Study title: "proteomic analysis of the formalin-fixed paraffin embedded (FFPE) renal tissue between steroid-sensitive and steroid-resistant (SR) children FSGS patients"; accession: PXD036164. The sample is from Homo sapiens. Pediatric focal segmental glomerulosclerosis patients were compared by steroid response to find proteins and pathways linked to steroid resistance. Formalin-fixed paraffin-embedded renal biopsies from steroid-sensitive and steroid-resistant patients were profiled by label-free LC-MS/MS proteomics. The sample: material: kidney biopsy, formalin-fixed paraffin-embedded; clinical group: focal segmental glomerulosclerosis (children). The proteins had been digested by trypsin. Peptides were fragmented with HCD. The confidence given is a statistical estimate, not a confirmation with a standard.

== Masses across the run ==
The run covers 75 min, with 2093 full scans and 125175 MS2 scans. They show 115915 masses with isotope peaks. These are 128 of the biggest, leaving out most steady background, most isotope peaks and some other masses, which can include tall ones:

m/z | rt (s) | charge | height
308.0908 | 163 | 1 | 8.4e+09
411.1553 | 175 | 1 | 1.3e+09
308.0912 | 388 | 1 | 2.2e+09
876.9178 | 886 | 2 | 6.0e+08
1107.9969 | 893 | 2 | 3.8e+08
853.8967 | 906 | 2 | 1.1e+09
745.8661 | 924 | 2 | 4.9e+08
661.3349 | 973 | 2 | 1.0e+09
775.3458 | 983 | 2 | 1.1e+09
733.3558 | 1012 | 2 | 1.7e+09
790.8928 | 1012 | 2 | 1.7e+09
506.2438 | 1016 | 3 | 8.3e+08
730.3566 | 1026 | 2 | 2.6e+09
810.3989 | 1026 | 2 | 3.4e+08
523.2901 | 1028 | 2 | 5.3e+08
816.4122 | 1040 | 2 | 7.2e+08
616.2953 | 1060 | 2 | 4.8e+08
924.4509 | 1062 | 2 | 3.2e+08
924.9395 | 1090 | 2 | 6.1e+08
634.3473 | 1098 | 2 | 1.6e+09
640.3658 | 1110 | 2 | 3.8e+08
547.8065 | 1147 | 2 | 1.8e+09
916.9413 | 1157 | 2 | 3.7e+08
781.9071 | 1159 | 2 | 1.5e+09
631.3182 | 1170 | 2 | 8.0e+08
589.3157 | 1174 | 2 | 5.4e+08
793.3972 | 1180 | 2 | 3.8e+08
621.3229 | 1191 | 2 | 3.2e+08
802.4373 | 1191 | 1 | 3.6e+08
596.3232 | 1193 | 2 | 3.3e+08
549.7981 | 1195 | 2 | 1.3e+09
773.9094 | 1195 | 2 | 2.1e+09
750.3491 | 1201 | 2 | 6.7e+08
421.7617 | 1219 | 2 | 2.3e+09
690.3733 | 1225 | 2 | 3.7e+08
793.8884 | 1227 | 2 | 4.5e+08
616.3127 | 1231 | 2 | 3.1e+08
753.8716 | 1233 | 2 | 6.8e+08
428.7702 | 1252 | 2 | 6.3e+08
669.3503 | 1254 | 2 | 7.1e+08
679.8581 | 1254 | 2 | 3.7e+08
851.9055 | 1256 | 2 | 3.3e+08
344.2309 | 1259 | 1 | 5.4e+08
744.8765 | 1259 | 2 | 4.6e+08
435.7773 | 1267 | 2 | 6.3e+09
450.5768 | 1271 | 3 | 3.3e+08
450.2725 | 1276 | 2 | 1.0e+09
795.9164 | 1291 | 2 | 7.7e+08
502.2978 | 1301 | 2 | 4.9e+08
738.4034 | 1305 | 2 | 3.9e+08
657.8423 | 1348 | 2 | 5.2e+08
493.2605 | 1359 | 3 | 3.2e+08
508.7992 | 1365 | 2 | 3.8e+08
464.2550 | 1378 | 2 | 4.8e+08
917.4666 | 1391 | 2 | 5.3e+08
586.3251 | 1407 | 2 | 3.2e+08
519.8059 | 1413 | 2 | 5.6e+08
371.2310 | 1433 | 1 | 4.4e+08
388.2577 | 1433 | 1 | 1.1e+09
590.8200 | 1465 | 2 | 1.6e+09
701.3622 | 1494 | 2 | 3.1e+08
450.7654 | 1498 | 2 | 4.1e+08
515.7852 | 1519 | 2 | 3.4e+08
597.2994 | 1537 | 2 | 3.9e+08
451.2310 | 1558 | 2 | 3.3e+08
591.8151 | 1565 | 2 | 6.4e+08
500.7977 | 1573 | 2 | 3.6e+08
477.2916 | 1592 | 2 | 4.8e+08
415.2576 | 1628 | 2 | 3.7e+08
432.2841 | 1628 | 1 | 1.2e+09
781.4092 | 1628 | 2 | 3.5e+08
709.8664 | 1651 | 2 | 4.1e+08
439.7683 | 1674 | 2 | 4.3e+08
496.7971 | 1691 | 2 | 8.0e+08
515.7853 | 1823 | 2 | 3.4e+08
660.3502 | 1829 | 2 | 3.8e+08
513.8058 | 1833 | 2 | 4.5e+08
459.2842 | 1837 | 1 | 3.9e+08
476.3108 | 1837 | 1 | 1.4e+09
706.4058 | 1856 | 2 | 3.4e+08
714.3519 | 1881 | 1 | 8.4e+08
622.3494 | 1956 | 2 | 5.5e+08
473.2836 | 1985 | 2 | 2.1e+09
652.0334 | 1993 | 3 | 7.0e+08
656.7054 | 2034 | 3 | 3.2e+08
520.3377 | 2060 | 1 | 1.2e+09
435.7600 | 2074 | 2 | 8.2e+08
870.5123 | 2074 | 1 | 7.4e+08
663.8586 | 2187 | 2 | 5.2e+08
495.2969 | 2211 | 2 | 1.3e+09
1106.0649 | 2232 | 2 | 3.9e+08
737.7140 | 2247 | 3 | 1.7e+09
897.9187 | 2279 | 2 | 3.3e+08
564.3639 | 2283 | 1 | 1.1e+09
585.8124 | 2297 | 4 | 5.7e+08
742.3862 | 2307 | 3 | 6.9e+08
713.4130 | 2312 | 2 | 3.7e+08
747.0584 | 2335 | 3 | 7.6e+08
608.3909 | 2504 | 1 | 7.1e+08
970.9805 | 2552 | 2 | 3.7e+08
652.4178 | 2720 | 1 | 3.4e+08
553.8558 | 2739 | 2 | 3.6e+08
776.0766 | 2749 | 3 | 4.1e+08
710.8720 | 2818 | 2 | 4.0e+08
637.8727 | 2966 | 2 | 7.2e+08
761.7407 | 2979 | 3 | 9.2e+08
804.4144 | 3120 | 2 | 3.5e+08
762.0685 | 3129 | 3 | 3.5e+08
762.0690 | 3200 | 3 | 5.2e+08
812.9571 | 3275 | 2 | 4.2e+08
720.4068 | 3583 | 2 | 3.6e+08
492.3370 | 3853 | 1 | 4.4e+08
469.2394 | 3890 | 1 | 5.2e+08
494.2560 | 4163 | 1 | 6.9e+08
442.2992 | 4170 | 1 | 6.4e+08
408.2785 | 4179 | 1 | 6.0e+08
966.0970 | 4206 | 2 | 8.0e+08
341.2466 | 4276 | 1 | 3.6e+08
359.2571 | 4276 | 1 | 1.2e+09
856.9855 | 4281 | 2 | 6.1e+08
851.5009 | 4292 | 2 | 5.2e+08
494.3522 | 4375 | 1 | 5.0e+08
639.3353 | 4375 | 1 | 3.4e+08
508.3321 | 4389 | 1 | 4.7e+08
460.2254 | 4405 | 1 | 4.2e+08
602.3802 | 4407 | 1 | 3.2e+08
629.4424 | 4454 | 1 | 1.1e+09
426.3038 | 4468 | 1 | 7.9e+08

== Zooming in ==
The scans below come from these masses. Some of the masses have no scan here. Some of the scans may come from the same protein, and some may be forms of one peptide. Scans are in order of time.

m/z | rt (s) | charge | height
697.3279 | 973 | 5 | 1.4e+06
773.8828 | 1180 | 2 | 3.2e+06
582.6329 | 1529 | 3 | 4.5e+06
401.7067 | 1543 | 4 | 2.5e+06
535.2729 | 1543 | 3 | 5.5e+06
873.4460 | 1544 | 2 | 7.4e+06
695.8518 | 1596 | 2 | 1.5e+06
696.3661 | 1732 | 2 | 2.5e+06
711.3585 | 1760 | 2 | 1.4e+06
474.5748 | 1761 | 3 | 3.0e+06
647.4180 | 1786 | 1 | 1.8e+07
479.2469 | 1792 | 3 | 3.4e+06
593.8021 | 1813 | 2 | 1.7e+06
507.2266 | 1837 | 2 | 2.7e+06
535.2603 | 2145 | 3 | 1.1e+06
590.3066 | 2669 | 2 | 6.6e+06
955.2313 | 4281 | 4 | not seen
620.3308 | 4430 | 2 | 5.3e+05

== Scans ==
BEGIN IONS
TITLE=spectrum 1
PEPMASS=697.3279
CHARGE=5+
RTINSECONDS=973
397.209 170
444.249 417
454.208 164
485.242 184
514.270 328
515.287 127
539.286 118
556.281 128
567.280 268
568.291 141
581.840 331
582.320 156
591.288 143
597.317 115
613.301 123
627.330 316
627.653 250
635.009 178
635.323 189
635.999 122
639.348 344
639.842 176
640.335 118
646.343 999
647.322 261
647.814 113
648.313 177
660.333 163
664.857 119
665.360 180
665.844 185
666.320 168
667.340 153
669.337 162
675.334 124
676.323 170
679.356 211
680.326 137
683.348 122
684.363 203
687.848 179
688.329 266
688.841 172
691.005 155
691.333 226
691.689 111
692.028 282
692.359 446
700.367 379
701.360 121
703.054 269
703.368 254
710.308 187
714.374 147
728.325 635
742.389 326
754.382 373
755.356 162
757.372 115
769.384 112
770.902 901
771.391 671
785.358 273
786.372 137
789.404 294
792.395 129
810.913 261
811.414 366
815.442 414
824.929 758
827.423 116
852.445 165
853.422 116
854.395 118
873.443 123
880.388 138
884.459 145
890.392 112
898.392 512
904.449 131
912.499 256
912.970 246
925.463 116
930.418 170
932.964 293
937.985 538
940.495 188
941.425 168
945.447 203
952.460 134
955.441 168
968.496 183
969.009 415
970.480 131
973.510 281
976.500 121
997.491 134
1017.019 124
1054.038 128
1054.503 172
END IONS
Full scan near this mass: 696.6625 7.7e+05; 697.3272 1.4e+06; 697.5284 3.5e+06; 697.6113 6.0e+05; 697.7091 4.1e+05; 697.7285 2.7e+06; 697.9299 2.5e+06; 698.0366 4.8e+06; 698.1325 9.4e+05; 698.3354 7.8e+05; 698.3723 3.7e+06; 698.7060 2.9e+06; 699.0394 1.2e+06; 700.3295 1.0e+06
Call: unknown

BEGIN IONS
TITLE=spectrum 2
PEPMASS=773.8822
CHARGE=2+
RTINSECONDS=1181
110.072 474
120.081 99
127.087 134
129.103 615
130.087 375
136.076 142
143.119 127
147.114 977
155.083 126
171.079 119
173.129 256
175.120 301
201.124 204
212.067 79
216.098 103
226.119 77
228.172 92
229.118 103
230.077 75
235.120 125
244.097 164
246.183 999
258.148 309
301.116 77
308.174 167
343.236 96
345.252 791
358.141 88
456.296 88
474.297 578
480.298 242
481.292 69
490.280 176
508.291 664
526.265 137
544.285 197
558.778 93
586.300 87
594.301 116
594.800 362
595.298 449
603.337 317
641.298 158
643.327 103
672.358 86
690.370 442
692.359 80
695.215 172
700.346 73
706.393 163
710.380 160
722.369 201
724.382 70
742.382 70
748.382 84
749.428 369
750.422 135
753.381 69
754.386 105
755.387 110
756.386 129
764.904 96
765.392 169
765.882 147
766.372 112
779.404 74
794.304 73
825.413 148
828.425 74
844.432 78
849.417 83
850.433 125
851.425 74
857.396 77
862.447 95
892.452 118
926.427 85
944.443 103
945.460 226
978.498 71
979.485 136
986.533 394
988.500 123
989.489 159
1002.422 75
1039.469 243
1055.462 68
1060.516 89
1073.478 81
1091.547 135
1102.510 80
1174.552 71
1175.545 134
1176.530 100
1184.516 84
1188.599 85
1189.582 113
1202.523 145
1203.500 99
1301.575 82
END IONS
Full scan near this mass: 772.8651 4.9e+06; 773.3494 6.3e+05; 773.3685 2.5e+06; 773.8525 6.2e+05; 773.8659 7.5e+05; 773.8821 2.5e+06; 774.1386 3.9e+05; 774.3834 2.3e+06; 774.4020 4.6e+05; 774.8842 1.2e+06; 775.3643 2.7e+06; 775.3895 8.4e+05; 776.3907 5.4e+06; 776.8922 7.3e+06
Call: TVGIHPTC(+47.98)SEEVVK (probable)
From: Thioredoxin reductase 2, mitochondrial (TXNRD2, Q9NNW7)
Labelled peaks: [(147.114, "y1"), (246.183, "y2"), (345.252, "y3"), (474.297, "y4"), (603.337, "y5"), (690.370, "y6"), (1039.469, "y9"), (1176.530, "y10"), (201.124, "b2"), (258.148, "b3"), (508.291, "b5"), (706.393, "b7"), (857.396, "b8"), (1301.575, "b12"), (129.103, "y1-H2O"), (130.087, "y1-NH3"), (228.172, "y2-H2O"), (672.358, "y6-H2O"), (490.280, "b5-H2O"), (1055.462, "b10-H2O"), (173.129, "a2"), (480.298, "a5"), (229.118, "internal EV"), (235.120, "internal HP"), (308.174, "internal GIH"), (110.072, "imm. H")]

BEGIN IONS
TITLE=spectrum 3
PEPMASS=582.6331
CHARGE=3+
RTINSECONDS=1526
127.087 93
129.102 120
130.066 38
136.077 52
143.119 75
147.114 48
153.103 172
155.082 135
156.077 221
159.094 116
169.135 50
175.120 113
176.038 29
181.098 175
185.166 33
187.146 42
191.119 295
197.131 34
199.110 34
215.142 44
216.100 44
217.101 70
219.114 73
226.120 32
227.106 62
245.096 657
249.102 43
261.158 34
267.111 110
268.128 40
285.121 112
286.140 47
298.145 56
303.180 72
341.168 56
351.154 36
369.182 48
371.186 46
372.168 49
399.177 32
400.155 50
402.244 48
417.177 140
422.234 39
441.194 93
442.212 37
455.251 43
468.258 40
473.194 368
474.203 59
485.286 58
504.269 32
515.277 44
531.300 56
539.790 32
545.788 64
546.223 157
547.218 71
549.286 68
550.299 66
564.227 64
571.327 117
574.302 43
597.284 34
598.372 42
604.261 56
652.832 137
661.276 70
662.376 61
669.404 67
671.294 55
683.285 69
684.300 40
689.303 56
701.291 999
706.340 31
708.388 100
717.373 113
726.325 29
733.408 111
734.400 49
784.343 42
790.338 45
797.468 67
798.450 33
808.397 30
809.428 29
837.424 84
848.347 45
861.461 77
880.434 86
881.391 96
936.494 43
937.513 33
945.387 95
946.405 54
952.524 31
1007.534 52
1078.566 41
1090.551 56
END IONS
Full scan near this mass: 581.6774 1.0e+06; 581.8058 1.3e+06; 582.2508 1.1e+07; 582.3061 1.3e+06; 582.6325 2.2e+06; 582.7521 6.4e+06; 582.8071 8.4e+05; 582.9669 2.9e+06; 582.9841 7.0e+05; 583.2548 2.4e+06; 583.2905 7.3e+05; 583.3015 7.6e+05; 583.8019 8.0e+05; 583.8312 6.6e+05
Call: EIM(+15.99)QNGPVQAIM(+15.99)QVR (probable)
From: Tubulointerstitial nephritis antigen (TINAG, Q9UJW2)
Labelled peaks: [(175.120, "y1"), (402.244, "y3"), (549.286, "y4"), (662.376, "y5"), (733.408, "y6"), (861.461, "y7"), (689.303, "b6"), (485.286, "y4-CH4SO"), (598.372, "y5-CH4SO"), (797.468, "y7-CH4SO"), (372.168, "b3-H2O"), (671.294, "b6-H2O"), (215.142, "a2")]

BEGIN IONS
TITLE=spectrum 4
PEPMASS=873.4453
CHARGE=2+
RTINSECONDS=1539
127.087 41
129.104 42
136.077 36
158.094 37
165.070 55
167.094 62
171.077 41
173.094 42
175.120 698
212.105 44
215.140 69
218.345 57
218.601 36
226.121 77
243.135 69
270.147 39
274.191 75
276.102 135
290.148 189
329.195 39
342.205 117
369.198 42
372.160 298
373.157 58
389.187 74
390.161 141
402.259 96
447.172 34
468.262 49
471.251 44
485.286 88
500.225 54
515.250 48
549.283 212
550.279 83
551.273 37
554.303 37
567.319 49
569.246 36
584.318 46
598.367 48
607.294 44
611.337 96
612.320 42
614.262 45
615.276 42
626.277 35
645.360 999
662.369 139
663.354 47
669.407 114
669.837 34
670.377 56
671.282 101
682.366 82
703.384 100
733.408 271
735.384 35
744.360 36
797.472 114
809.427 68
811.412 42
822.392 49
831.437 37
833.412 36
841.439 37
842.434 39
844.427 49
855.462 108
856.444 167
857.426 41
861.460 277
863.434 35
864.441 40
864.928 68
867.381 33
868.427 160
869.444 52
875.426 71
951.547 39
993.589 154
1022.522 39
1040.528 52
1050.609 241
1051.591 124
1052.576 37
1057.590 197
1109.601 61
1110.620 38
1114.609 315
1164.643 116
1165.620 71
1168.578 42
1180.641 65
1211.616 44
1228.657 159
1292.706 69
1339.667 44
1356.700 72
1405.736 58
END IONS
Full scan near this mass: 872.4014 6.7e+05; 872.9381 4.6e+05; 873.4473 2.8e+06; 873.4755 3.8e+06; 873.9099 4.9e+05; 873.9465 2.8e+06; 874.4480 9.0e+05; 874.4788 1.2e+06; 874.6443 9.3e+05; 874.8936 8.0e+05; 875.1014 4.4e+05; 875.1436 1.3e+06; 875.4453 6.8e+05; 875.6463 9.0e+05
Same neutral mass as scan 3, in a different charge state and at about the same time. The peaks in common include scan 3's y1, y4, y5, y6 and y7.
Call: EIM(+15.99)QNGPVQAIM(+15.99)QVR (confident)
From: Tubulointerstitial nephritis antigen (TINAG, Q9UJW2)
Labelled peaks: [(175.120, "y1"), (274.191, "y2"), (549.283, "y4"), (662.369, "y5"), (733.408, "y6"), (861.460, "y7"), (1057.590, "y9"), (1114.609, "y10"), (1228.657, "y11"), (1356.700, "y12"), (243.135, "b2"), (158.094, "y1-NH3"), (485.286, "y4-CH4SO"), (598.367, "y5-CH4SO"), (669.407, "y6-CH4SO"), (797.472, "y7-CH4SO"), (993.589, "y9-CH4SO"), (1050.609, "y10-CH4SO"), (1211.616, "y11-NH3"), (1292.706, "y12-CH4SO"), (372.160, "b3-H2O"), (500.225, "b4-H2O"), (614.262, "b5-H2O"), (671.282, "b6-H2O"), (215.140, "a2"), (841.439, "precursor-CH4SO^2"), (864.441, "precursor-H2O^2"), (864.928, "precursor-NH3^2"), (389.187, "internal IM(+15.99)Q"), (447.172, "internal M(+15.99)QNG")]

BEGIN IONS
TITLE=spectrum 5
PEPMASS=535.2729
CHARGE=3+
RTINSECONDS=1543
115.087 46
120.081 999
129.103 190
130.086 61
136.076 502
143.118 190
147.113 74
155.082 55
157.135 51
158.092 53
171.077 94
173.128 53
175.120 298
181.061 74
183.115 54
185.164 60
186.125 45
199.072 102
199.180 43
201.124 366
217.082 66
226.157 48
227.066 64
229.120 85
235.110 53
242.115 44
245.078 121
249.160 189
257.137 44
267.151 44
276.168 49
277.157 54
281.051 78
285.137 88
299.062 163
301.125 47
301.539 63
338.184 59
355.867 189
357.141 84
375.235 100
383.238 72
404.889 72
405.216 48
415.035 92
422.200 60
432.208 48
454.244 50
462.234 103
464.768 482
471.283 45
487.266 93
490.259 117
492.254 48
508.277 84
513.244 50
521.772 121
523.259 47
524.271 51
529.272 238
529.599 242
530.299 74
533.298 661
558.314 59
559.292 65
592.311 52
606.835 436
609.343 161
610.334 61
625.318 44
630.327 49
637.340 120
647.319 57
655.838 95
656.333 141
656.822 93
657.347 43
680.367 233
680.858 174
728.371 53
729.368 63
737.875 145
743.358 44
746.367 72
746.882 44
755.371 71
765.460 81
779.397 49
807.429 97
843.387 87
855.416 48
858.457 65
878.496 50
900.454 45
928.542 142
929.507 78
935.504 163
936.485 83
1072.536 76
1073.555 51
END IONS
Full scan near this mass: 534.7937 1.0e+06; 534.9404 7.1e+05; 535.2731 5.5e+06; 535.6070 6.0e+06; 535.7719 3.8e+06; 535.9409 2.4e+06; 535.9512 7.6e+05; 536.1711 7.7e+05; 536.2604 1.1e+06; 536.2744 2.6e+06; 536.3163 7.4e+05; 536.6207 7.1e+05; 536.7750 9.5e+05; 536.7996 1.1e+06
Call: EDFFHYK(+28.03)TGIYR (probable)
From: Tubulointerstitial nephritis antigen (TINAG, Q9UJW2)
Labelled peaks: [(175.120, "y1"), (338.184, "y2"), (609.343, "y5"), (765.460, "y6"), (383.238, "y6^2"), (928.542, "y7"), (464.768, "y7^2"), (533.298, "y8^2"), (606.835, "y9^2"), (404.889, "y9^3"), (680.367, "y10^2"), (737.875, "y11^2"), (492.254, "y11^3"), (245.078, "b2"), (158.092, "y1-NH3"), (592.311, "y5-NH3"), (729.368, "y11-NH3^2"), (227.066, "b2-H2O"), (217.082, "a2"), (529.272, "precursor-H2O^3"), (529.599, "precursor-NH3^3"), (249.160, "internal IY-CO"), (277.157, "internal IY"), (285.137, "internal FH"), (432.208, "internal FFH"), (120.081, "imm. F"), (136.076, "imm. Y")]

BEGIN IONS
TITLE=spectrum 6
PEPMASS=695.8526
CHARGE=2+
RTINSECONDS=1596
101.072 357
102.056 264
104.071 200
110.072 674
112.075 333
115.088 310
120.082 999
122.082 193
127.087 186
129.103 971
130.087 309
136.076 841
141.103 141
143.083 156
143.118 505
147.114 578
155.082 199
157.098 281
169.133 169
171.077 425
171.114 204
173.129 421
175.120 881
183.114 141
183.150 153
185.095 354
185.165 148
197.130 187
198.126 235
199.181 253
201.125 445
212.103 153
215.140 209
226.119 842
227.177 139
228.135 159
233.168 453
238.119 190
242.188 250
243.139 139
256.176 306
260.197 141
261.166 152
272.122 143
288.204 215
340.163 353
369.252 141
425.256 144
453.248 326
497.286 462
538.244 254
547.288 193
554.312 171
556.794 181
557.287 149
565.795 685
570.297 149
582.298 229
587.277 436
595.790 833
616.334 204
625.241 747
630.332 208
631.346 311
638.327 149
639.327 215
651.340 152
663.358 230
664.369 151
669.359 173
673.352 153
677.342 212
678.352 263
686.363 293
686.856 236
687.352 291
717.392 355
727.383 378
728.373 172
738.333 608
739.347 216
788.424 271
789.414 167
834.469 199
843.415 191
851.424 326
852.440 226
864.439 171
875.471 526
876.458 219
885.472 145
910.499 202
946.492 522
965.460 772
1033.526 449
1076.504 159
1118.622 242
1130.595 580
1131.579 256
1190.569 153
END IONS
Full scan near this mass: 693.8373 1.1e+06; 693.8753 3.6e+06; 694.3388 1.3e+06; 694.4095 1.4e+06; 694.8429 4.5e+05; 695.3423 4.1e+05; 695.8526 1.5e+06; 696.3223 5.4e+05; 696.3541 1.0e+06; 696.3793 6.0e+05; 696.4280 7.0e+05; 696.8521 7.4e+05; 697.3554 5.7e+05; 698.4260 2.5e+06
Call: LSPQNLISC(+57.02)C(+57.02)AK (confident)
From: Tubulointerstitial nephritis antigen (TINAG, Q9UJW2)
Labelled peaks: [(147.114, "y1"), (625.241, "y5"), (738.333, "y6"), (851.424, "y7"), (965.460, "y8"), (1190.569, "y10"), (595.790, "y10^2"), (201.125, "b2"), (129.103, "y1-H2O"), (130.087, "y1-NH3"), (1076.504, "y9-NH3"), (587.277, "y10-NH3^2"), (183.114, "b2-H2O"), (173.129, "a2"), (101.072, "imm. Q")]

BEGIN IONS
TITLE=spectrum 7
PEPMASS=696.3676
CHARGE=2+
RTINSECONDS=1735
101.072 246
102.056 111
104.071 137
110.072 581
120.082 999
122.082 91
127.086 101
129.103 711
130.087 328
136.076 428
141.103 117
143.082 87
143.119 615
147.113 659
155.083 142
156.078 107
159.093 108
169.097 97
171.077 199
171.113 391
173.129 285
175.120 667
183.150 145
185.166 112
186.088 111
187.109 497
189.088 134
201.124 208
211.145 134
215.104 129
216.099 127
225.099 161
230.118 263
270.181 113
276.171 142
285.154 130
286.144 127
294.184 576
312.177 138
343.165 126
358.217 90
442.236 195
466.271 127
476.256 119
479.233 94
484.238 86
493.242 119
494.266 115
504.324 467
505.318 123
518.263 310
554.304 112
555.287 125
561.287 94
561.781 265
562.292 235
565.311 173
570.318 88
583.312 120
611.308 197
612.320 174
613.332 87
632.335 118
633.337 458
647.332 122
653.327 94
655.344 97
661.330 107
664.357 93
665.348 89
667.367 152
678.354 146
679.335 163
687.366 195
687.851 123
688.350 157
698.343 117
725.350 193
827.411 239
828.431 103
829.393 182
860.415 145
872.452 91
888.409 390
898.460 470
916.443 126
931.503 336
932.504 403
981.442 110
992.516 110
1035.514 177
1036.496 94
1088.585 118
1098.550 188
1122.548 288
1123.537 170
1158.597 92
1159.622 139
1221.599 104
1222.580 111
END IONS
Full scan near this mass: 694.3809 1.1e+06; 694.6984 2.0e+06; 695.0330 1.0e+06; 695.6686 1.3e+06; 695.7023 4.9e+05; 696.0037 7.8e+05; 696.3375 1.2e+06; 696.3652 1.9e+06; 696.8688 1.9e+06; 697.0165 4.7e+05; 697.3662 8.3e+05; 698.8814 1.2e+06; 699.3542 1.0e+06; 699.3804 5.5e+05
Call: GLVSHAC(+57.02)YPLFK (confident)
From: Tubulointerstitial nephritis antigen (TINAG, Q9UJW2)
Labelled peaks: [(147.113, "y1"), (294.184, "y2"), (504.324, "y4"), (827.411, "y6"), (898.460, "y7"), (1035.514, "y8"), (518.263, "y8^2"), (1122.548, "y9"), (561.781, "y9^2"), (1221.599, "y10"), (611.308, "y10^2"), (171.113, "b2"), (270.181, "b3"), (494.266, "b5"), (565.311, "b6"), (725.350, "b7"), (888.409, "b8"), (493.242, "b9^2"), (1098.550, "b10"), (129.103, "y1-H2O"), (130.087, "y1-NH3"), (276.171, "y2-H2O"), (476.256, "b5-H2O"), (484.238, "b9-H2O^2"), (143.119, "a2"), (860.415, "a8"), (687.366, "precursor-H2O^2"), (687.851, "precursor-NH3^2"), (169.097, "internal VS-H2O"), (183.150, "internal PL-CO"), (187.109, "internal VS"), (211.145, "internal PL"), (225.099, "internal SH"), (358.217, "internal PLF"), (110.072, "imm. H"), (120.082, "imm. F"), (136.076, "imm. Y"), (688.350, "precursor-NH3^2 iso1")]

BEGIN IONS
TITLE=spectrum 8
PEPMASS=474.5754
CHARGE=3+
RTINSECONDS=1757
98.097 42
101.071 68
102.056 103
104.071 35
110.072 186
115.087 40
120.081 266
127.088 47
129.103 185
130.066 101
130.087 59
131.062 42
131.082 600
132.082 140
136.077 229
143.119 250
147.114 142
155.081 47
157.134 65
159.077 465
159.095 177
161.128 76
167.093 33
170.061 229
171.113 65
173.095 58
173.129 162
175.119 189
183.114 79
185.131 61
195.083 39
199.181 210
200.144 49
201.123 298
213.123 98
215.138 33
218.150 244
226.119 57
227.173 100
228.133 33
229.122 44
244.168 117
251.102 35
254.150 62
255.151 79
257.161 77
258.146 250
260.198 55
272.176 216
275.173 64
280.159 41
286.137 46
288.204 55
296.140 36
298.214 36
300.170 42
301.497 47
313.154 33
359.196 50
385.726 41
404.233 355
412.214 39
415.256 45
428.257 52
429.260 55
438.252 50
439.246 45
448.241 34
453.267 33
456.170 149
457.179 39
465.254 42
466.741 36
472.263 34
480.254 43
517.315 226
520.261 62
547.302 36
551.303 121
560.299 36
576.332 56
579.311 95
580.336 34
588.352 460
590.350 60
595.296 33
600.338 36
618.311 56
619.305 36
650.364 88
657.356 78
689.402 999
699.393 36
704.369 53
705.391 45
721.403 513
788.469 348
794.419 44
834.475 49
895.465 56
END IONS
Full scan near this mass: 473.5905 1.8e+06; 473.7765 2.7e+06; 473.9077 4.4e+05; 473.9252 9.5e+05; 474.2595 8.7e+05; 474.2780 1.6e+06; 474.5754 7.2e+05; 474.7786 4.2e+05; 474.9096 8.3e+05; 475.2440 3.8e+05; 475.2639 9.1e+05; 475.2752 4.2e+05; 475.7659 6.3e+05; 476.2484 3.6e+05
Call: WPGWTHGPLDQK (probable)
From: Tubulointerstitial nephritis antigen (TINAG, Q9UJW2)
Labelled peaks: [(147.114, "y1"), (275.173, "y2"), (600.338, "y5"), (657.356, "y6"), (794.419, "y7"), (895.465, "y8"), (448.241, "y8^2"), (618.311, "y11^2"), (129.103, "y1-H2O"), (130.087, "y1-NH3"), (257.161, "y2-H2O"), (258.146, "y2-NH3"), (159.095, "a1"), (101.071, "imm. Q"), (110.072, "imm. H")]

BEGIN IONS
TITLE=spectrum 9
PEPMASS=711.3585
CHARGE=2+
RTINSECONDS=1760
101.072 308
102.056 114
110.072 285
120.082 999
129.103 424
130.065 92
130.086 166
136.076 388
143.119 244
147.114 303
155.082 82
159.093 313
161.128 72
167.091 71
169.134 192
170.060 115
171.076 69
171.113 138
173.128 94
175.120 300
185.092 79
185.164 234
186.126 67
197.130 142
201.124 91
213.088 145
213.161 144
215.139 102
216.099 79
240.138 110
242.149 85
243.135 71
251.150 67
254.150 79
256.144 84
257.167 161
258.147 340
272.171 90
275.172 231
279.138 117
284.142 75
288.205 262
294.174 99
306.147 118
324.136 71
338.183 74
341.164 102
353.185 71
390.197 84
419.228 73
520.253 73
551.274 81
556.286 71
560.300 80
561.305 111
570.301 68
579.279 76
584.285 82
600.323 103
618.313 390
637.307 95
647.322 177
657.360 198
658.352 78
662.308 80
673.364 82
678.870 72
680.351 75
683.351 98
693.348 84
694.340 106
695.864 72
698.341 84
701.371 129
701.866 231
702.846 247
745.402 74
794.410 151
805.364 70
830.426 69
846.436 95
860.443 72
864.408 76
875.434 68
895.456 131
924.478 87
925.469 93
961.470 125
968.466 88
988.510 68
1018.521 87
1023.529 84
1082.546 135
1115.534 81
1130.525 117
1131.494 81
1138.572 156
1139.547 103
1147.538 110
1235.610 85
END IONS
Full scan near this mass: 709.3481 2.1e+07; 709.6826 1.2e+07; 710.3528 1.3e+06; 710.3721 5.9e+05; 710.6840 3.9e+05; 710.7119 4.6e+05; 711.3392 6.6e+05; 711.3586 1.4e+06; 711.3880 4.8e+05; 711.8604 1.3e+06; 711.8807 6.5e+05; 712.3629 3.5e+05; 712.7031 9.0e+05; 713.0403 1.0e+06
Same neutral mass as scan 8, at another charge and at about the same time. Shared peaks include scan 8's y1, y2, y5, y6, y7, y8 and y11^2.
Call: WPGWTHGPLDQK (confident)
From: Tubulointerstitial nephritis antigen (TINAG, Q9UJW2)
Labelled peaks: [(147.114, "y1"), (275.172, "y2"), (390.197, "y3"), (600.323, "y5"), (657.360, "y6"), (794.410, "y7"), (895.456, "y8"), (1138.572, "y10"), (1235.610, "y11"), (618.313, "y11^2"), (284.142, "b2"), (341.164, "b3"), (1147.538, "b10"), (129.103, "y1-H2O"), (130.086, "y1-NH3"), (258.147, "y2-NH3"), (256.144, "a2"), (702.846, "precursor-NH3^2"), (101.072, "imm. Q"), (110.072, "imm. H"), (159.093, "imm. W")]

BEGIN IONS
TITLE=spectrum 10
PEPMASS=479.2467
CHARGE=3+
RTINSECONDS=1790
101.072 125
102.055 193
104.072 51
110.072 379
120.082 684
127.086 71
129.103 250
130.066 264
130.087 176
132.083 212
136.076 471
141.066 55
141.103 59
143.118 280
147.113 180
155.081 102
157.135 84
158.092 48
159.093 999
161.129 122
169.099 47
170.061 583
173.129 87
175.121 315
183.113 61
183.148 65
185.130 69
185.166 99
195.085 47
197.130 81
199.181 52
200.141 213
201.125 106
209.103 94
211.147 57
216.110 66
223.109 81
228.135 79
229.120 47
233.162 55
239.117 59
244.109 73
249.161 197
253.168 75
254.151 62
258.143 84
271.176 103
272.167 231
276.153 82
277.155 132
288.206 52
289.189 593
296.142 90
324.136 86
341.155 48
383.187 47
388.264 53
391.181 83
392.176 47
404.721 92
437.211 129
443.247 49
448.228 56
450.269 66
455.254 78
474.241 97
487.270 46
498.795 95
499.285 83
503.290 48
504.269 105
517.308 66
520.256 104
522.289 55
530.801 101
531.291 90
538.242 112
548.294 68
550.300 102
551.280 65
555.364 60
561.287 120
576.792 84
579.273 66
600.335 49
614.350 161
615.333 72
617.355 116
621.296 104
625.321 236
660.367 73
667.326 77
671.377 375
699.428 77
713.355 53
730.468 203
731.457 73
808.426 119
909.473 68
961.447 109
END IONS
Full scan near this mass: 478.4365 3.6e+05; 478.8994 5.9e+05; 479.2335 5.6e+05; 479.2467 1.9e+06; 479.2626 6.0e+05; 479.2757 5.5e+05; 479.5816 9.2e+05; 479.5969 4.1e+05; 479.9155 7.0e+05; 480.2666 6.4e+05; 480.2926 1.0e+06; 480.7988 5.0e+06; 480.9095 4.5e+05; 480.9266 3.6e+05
Call: no peptide assigned

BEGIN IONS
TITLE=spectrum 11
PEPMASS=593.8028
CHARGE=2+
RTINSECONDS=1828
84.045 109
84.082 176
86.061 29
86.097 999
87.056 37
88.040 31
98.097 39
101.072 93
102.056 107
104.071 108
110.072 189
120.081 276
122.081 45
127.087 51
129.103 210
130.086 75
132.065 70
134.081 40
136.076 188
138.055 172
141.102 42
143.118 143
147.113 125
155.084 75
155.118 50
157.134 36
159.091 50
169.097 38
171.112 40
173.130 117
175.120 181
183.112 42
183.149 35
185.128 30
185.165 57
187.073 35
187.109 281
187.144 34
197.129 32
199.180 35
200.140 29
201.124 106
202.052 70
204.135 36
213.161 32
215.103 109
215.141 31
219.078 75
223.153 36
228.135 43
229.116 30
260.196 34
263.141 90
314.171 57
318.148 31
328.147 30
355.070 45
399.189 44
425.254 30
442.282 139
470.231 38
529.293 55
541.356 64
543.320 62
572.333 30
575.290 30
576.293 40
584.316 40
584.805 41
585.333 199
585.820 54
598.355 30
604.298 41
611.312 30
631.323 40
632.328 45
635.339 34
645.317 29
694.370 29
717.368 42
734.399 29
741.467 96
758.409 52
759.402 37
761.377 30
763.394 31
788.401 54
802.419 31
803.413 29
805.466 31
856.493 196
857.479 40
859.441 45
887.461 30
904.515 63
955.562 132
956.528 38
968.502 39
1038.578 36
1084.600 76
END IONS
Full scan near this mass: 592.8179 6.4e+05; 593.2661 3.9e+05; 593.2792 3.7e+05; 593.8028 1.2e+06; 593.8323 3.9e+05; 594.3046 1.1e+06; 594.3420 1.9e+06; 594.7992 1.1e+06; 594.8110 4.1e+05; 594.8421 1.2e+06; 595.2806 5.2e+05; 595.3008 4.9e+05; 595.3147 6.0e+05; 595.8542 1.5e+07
Call: unassigned

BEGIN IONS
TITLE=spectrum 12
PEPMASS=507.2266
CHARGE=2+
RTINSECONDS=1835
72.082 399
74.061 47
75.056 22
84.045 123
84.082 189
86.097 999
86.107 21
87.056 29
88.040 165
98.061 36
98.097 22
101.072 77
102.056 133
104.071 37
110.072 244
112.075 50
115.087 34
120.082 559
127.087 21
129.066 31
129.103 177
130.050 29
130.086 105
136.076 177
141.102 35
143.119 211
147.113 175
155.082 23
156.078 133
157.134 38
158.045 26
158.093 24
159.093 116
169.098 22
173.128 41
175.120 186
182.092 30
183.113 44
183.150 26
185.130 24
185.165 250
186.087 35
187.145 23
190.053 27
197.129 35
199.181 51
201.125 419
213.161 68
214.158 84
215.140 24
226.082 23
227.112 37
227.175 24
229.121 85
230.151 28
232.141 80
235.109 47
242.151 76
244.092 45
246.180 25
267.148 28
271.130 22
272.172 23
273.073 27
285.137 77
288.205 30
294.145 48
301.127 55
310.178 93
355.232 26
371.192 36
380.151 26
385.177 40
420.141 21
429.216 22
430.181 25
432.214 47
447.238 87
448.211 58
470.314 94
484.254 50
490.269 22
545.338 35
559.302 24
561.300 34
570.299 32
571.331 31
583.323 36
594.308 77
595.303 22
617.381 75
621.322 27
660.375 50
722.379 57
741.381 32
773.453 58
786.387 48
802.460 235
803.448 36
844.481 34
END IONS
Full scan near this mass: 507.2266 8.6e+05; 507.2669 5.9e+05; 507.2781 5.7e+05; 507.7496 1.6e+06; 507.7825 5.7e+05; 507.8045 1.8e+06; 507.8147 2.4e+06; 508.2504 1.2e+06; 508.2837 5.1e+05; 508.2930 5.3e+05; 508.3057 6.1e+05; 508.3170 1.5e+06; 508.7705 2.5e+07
Call: (+27.99)-EDFFHYK (likely)
From: Tubulointerstitial nephritis antigen (TINAG, Q9UJW2), if the peptide is right
Labelled peaks: [(147.113, "y1"), (310.178, "y2"), (447.238, "y3"), (594.308, "y4"), (741.381, "y5"), (371.192, "y5^2"), (158.045, "b1"), (273.073, "b2"), (420.141, "b3"), (129.103, "y1-H2O"), (130.086, "y1-NH3"), (130.050, "a1"), (84.045, "imm. E-H2O"), (84.082, "imm. K-NH3"), (88.040, "imm. D"), (102.056, "imm. E"), (110.072, "imm. H"), (120.082, "imm. F"), (136.076, "imm. Y")]

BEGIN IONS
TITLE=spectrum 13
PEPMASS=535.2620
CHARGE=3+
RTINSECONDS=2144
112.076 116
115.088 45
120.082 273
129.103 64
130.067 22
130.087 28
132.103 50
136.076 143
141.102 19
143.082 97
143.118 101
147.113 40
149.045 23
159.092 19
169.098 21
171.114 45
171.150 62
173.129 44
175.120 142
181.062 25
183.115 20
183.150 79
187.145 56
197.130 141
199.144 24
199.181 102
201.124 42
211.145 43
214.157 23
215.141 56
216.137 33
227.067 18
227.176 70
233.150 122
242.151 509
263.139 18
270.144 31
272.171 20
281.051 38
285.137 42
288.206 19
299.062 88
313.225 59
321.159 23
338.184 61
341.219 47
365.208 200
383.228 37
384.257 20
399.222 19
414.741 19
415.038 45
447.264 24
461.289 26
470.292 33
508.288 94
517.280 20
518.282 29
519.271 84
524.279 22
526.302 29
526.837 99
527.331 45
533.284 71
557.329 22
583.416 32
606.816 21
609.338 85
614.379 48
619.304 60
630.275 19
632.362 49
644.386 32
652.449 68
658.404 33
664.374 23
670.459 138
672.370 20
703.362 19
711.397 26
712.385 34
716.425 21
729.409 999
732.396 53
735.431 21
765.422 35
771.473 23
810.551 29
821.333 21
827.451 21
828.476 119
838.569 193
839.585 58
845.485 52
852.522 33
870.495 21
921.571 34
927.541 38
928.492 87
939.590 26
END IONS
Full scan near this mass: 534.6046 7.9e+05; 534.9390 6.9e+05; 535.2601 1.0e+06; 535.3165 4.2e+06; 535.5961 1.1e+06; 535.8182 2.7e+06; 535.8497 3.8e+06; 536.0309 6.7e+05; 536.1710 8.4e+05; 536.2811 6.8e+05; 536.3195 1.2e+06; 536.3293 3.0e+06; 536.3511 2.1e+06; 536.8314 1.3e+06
Same precursor as scan 5, but 10 min later. A modification may sit on another residue here, which would move the fragments between the two sites. Shared peaks include scan 5's y1, y2 and y5.
Call: EDFFHYK(+27.99)TGIYR (likely)
From: Tubulointerstitial nephritis antigen (TINAG, Q9UJW2), if the peptide is right
Labelled peaks: [(175.120, "y1"), (338.184, "y2"), (508.288, "y4"), (609.338, "y5"), (765.422, "y6"), (928.492, "y7"), (533.284, "y8^2"), (606.816, "y9^2"), (321.159, "y2-NH3"), (524.279, "y8-H2O^2"), (227.067, "b2-H2O"), (821.333, "b6-H2O"), (120.082, "imm. F"), (136.076, "imm. Y")]

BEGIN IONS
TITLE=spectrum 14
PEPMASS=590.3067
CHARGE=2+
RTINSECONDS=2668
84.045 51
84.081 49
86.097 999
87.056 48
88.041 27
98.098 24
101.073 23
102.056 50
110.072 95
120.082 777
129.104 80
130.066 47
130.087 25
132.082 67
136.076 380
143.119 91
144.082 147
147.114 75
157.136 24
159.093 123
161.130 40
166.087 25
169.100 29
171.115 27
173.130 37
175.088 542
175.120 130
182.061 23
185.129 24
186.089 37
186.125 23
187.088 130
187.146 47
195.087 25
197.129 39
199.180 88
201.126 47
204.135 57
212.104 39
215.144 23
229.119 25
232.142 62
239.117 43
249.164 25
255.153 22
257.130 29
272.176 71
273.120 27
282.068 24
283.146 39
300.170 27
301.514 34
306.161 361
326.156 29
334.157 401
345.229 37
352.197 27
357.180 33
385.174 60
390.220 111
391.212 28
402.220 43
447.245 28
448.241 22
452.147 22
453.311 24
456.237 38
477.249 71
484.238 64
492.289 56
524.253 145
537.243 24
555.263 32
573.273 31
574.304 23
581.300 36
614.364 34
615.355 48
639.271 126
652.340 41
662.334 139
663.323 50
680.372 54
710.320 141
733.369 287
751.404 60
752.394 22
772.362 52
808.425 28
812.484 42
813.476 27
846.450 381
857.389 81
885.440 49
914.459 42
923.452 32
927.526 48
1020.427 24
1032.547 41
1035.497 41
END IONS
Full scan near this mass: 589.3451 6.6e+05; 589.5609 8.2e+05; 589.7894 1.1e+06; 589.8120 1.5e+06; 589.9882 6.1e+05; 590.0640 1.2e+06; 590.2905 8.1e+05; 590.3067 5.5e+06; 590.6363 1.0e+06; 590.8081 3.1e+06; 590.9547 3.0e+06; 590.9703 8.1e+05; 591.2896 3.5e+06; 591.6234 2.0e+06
Call: FWIAANSWGK (confident)
From: Tubulointerstitial nephritis antigen (TINAG, Q9UJW2)
Labelled peaks: [(147.114, "y1"), (204.135, "y2"), (390.220, "y3"), (477.249, "y4"), (662.334, "y6"), (733.369, "y7"), (846.450, "y8"), (1032.547, "y9"), (334.157, "b2"), (447.245, "b3"), (129.104, "y1-H2O"), (130.087, "y1-NH3"), (186.125, "y2-H2O"), (573.273, "y5-H2O"), (306.161, "a2"), (581.300, "precursor-H2O^2"), (157.136, "internal IA-CO"), (185.129, "internal IA"), (186.089, "internal AN"), (273.120, "internal ANS"), (84.081, "imm. K-NH3"), (86.097, "imm. L/I"), (87.056, "imm. N"), (120.082, "imm. F"), (159.093, "imm. W")]
Likely interfering peptide: APVPTGEVYFADSFDR [z=3] - b2 169.100, y1 175.120, y4 524.253, b7 652.340, y6 710.320, b8 751.404, y7 857.389

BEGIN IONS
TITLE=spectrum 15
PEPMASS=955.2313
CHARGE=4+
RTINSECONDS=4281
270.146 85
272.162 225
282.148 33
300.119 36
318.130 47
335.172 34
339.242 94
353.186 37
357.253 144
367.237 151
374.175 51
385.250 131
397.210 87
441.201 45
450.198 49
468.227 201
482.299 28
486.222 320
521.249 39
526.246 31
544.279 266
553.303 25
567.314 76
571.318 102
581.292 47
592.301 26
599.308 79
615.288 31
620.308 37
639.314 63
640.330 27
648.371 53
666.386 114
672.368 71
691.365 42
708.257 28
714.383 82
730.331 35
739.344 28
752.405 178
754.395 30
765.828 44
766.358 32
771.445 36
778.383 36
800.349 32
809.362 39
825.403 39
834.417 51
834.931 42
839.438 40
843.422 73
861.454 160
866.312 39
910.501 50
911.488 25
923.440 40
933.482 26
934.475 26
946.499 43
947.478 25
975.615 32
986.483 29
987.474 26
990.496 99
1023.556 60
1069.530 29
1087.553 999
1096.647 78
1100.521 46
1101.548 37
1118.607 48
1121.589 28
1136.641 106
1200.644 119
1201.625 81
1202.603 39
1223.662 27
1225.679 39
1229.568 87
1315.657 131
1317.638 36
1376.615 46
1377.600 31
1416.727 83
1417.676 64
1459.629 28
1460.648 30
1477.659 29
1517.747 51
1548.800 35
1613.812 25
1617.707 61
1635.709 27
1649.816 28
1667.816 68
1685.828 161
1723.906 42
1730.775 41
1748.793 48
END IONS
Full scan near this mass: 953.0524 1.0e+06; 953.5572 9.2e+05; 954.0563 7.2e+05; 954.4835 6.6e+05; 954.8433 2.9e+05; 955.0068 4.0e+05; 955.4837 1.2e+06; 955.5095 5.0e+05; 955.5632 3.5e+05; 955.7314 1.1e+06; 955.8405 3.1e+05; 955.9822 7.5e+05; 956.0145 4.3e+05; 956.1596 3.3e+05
Call: LGTLPPSPMLLSM(+31.99)NEM(+15.99)TASLPATTDLPEFFVASYK (unlikely); or LGTLPPSPM(+31.99)LLSMNEM(+15.99)TASLPATTDLPEFFVASYK (unlikely); or LGTLPPSPM(+31.99)LLSM(+15.99)NEMTASLPATTDLPEFFVASYK (unlikely)
From: Tubulointerstitial nephritis antigen (TINAG, Q9UJW2), if the peptide is right
Labelled peaks under the best match: [(397.210, "y3"), (567.314, "y5"), (714.383, "y6"), (861.454, "y7"), (990.496, "y8"), (1087.553, "y9"), (544.279, "y9^2"), (1200.644, "y10"), (1315.657, "y11"), (1416.727, "y12"), (1517.747, "y13"), (1685.828, "y15"), (843.422, "y15^2"), (272.162, "b3"), (385.250, "b4"), (482.299, "b5"), (666.386, "b7"), (1613.812, "b15"), (1069.530, "y9-H2O"), (592.301, "y10-NH3^2"), (1667.816, "y15-H2O"), (834.417, "y15-H2O^2"), (934.475, "y17-H2O^2"), (367.237, "b4-H2O"), (648.371, "b7-H2O"), (357.253, "a4"), (270.146, "internal PAT"), (282.148, "internal PPS"), (300.119, "internal TTD-H2O"), (318.130, "internal TTD"), (374.175, "internal PEF"), (486.222, "internal PATTD"), (599.308, "internal PATTDL"), (620.308, "internal PEFFV")]

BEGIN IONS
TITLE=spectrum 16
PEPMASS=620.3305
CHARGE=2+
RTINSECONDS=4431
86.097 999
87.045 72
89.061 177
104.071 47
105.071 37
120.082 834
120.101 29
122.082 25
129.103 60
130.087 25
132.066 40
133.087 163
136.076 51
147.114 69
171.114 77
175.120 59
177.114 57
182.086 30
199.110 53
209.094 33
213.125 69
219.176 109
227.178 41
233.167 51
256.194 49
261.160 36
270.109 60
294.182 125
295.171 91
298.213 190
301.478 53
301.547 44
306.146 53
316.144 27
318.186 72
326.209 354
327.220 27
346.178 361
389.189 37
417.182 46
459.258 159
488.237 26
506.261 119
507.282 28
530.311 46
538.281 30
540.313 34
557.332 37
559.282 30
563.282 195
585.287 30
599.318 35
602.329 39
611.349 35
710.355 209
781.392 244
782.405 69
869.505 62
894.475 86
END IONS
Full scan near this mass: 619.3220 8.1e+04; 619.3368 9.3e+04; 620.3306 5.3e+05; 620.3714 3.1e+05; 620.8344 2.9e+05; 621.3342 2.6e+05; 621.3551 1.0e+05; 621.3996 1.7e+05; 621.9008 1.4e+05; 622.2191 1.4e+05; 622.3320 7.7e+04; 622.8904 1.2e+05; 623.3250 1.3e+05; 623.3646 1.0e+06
Call: (+27.99)-GIFLAFGPDFK (probable)
From: Glycerophosphocholine cholinephosphodiesterase ENPP6 (ENPP6, Q6UWR7)
Labelled peaks: [(147.114, "y1"), (294.182, "y2"), (506.261, "y4"), (563.282, "y5"), (710.355, "y6"), (781.392, "y7"), (894.475, "y8"), (199.110, "b2"), (346.178, "b3"), (459.258, "b4"), (129.103, "y1-H2O"), (130.087, "y1-NH3"), (171.114, "a2"), (318.186, "a3"), (233.167, "internal IF-CO"), (261.160, "internal IF"), (270.109, "internal GPD"), (417.182, "internal FGPD"), (86.097, "imm. L/I"), (120.082, "imm. F")]

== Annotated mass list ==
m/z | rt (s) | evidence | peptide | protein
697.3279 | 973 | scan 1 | unlabelled | -
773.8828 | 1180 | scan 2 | TVGIHPTC(+47.98)SEEVVK | TXNRD2
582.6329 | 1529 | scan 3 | EIM(+15.99)QNGPVQAIM(+15.99)QVR | TINAG
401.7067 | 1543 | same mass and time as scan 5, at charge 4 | EDFFHYK(+28.03)TGIYR | TINAG
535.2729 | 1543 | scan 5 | EDFFHYK(+28.03)TGIYR | TINAG
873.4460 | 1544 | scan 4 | EIM(+15.99)QNGPVQAIM(+15.99)QVR | TINAG
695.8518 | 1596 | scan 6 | LSPQNLISC(+57.02)C(+57.02)AK | TINAG
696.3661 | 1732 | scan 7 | GLVSHAC(+57.02)YPLFK | TINAG
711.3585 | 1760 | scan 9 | WPGWTHGPLDQK | TINAG
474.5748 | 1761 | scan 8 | WPGWTHGPLDQK | TINAG
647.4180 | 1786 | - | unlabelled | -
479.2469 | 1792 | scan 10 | unlabelled | -
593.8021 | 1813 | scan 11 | unlabelled | -
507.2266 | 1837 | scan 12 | (+27.99)-EDFFHYK (uncertain) | TINAG, if the peptide is right
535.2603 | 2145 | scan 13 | EDFFHYK(+27.99)TGIYR (uncertain) | TINAG, if the peptide is right
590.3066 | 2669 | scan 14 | FWIAANSWGK | TINAG
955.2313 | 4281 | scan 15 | LGTLPPSPMLLSM(+31.99)NEM(+15.99)TASLPATTDLPEFFVASYK (only a guess) | TINAG, if the peptide is right
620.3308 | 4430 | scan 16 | (+27.99)-GIFLAFGPDFK | ENPP6

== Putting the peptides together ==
- Scans 3, 4, 5, 6, 7, 8, 9 and 14: 6 peptides of Tubulointerstitial nephritis antigen (TINAG, Q9UJW2). These scans cover residues 227-238, 268-279, 300-311, 367-393 and 431-440 of its 476 residues. Scans 12, 13 and 15 may belong here too.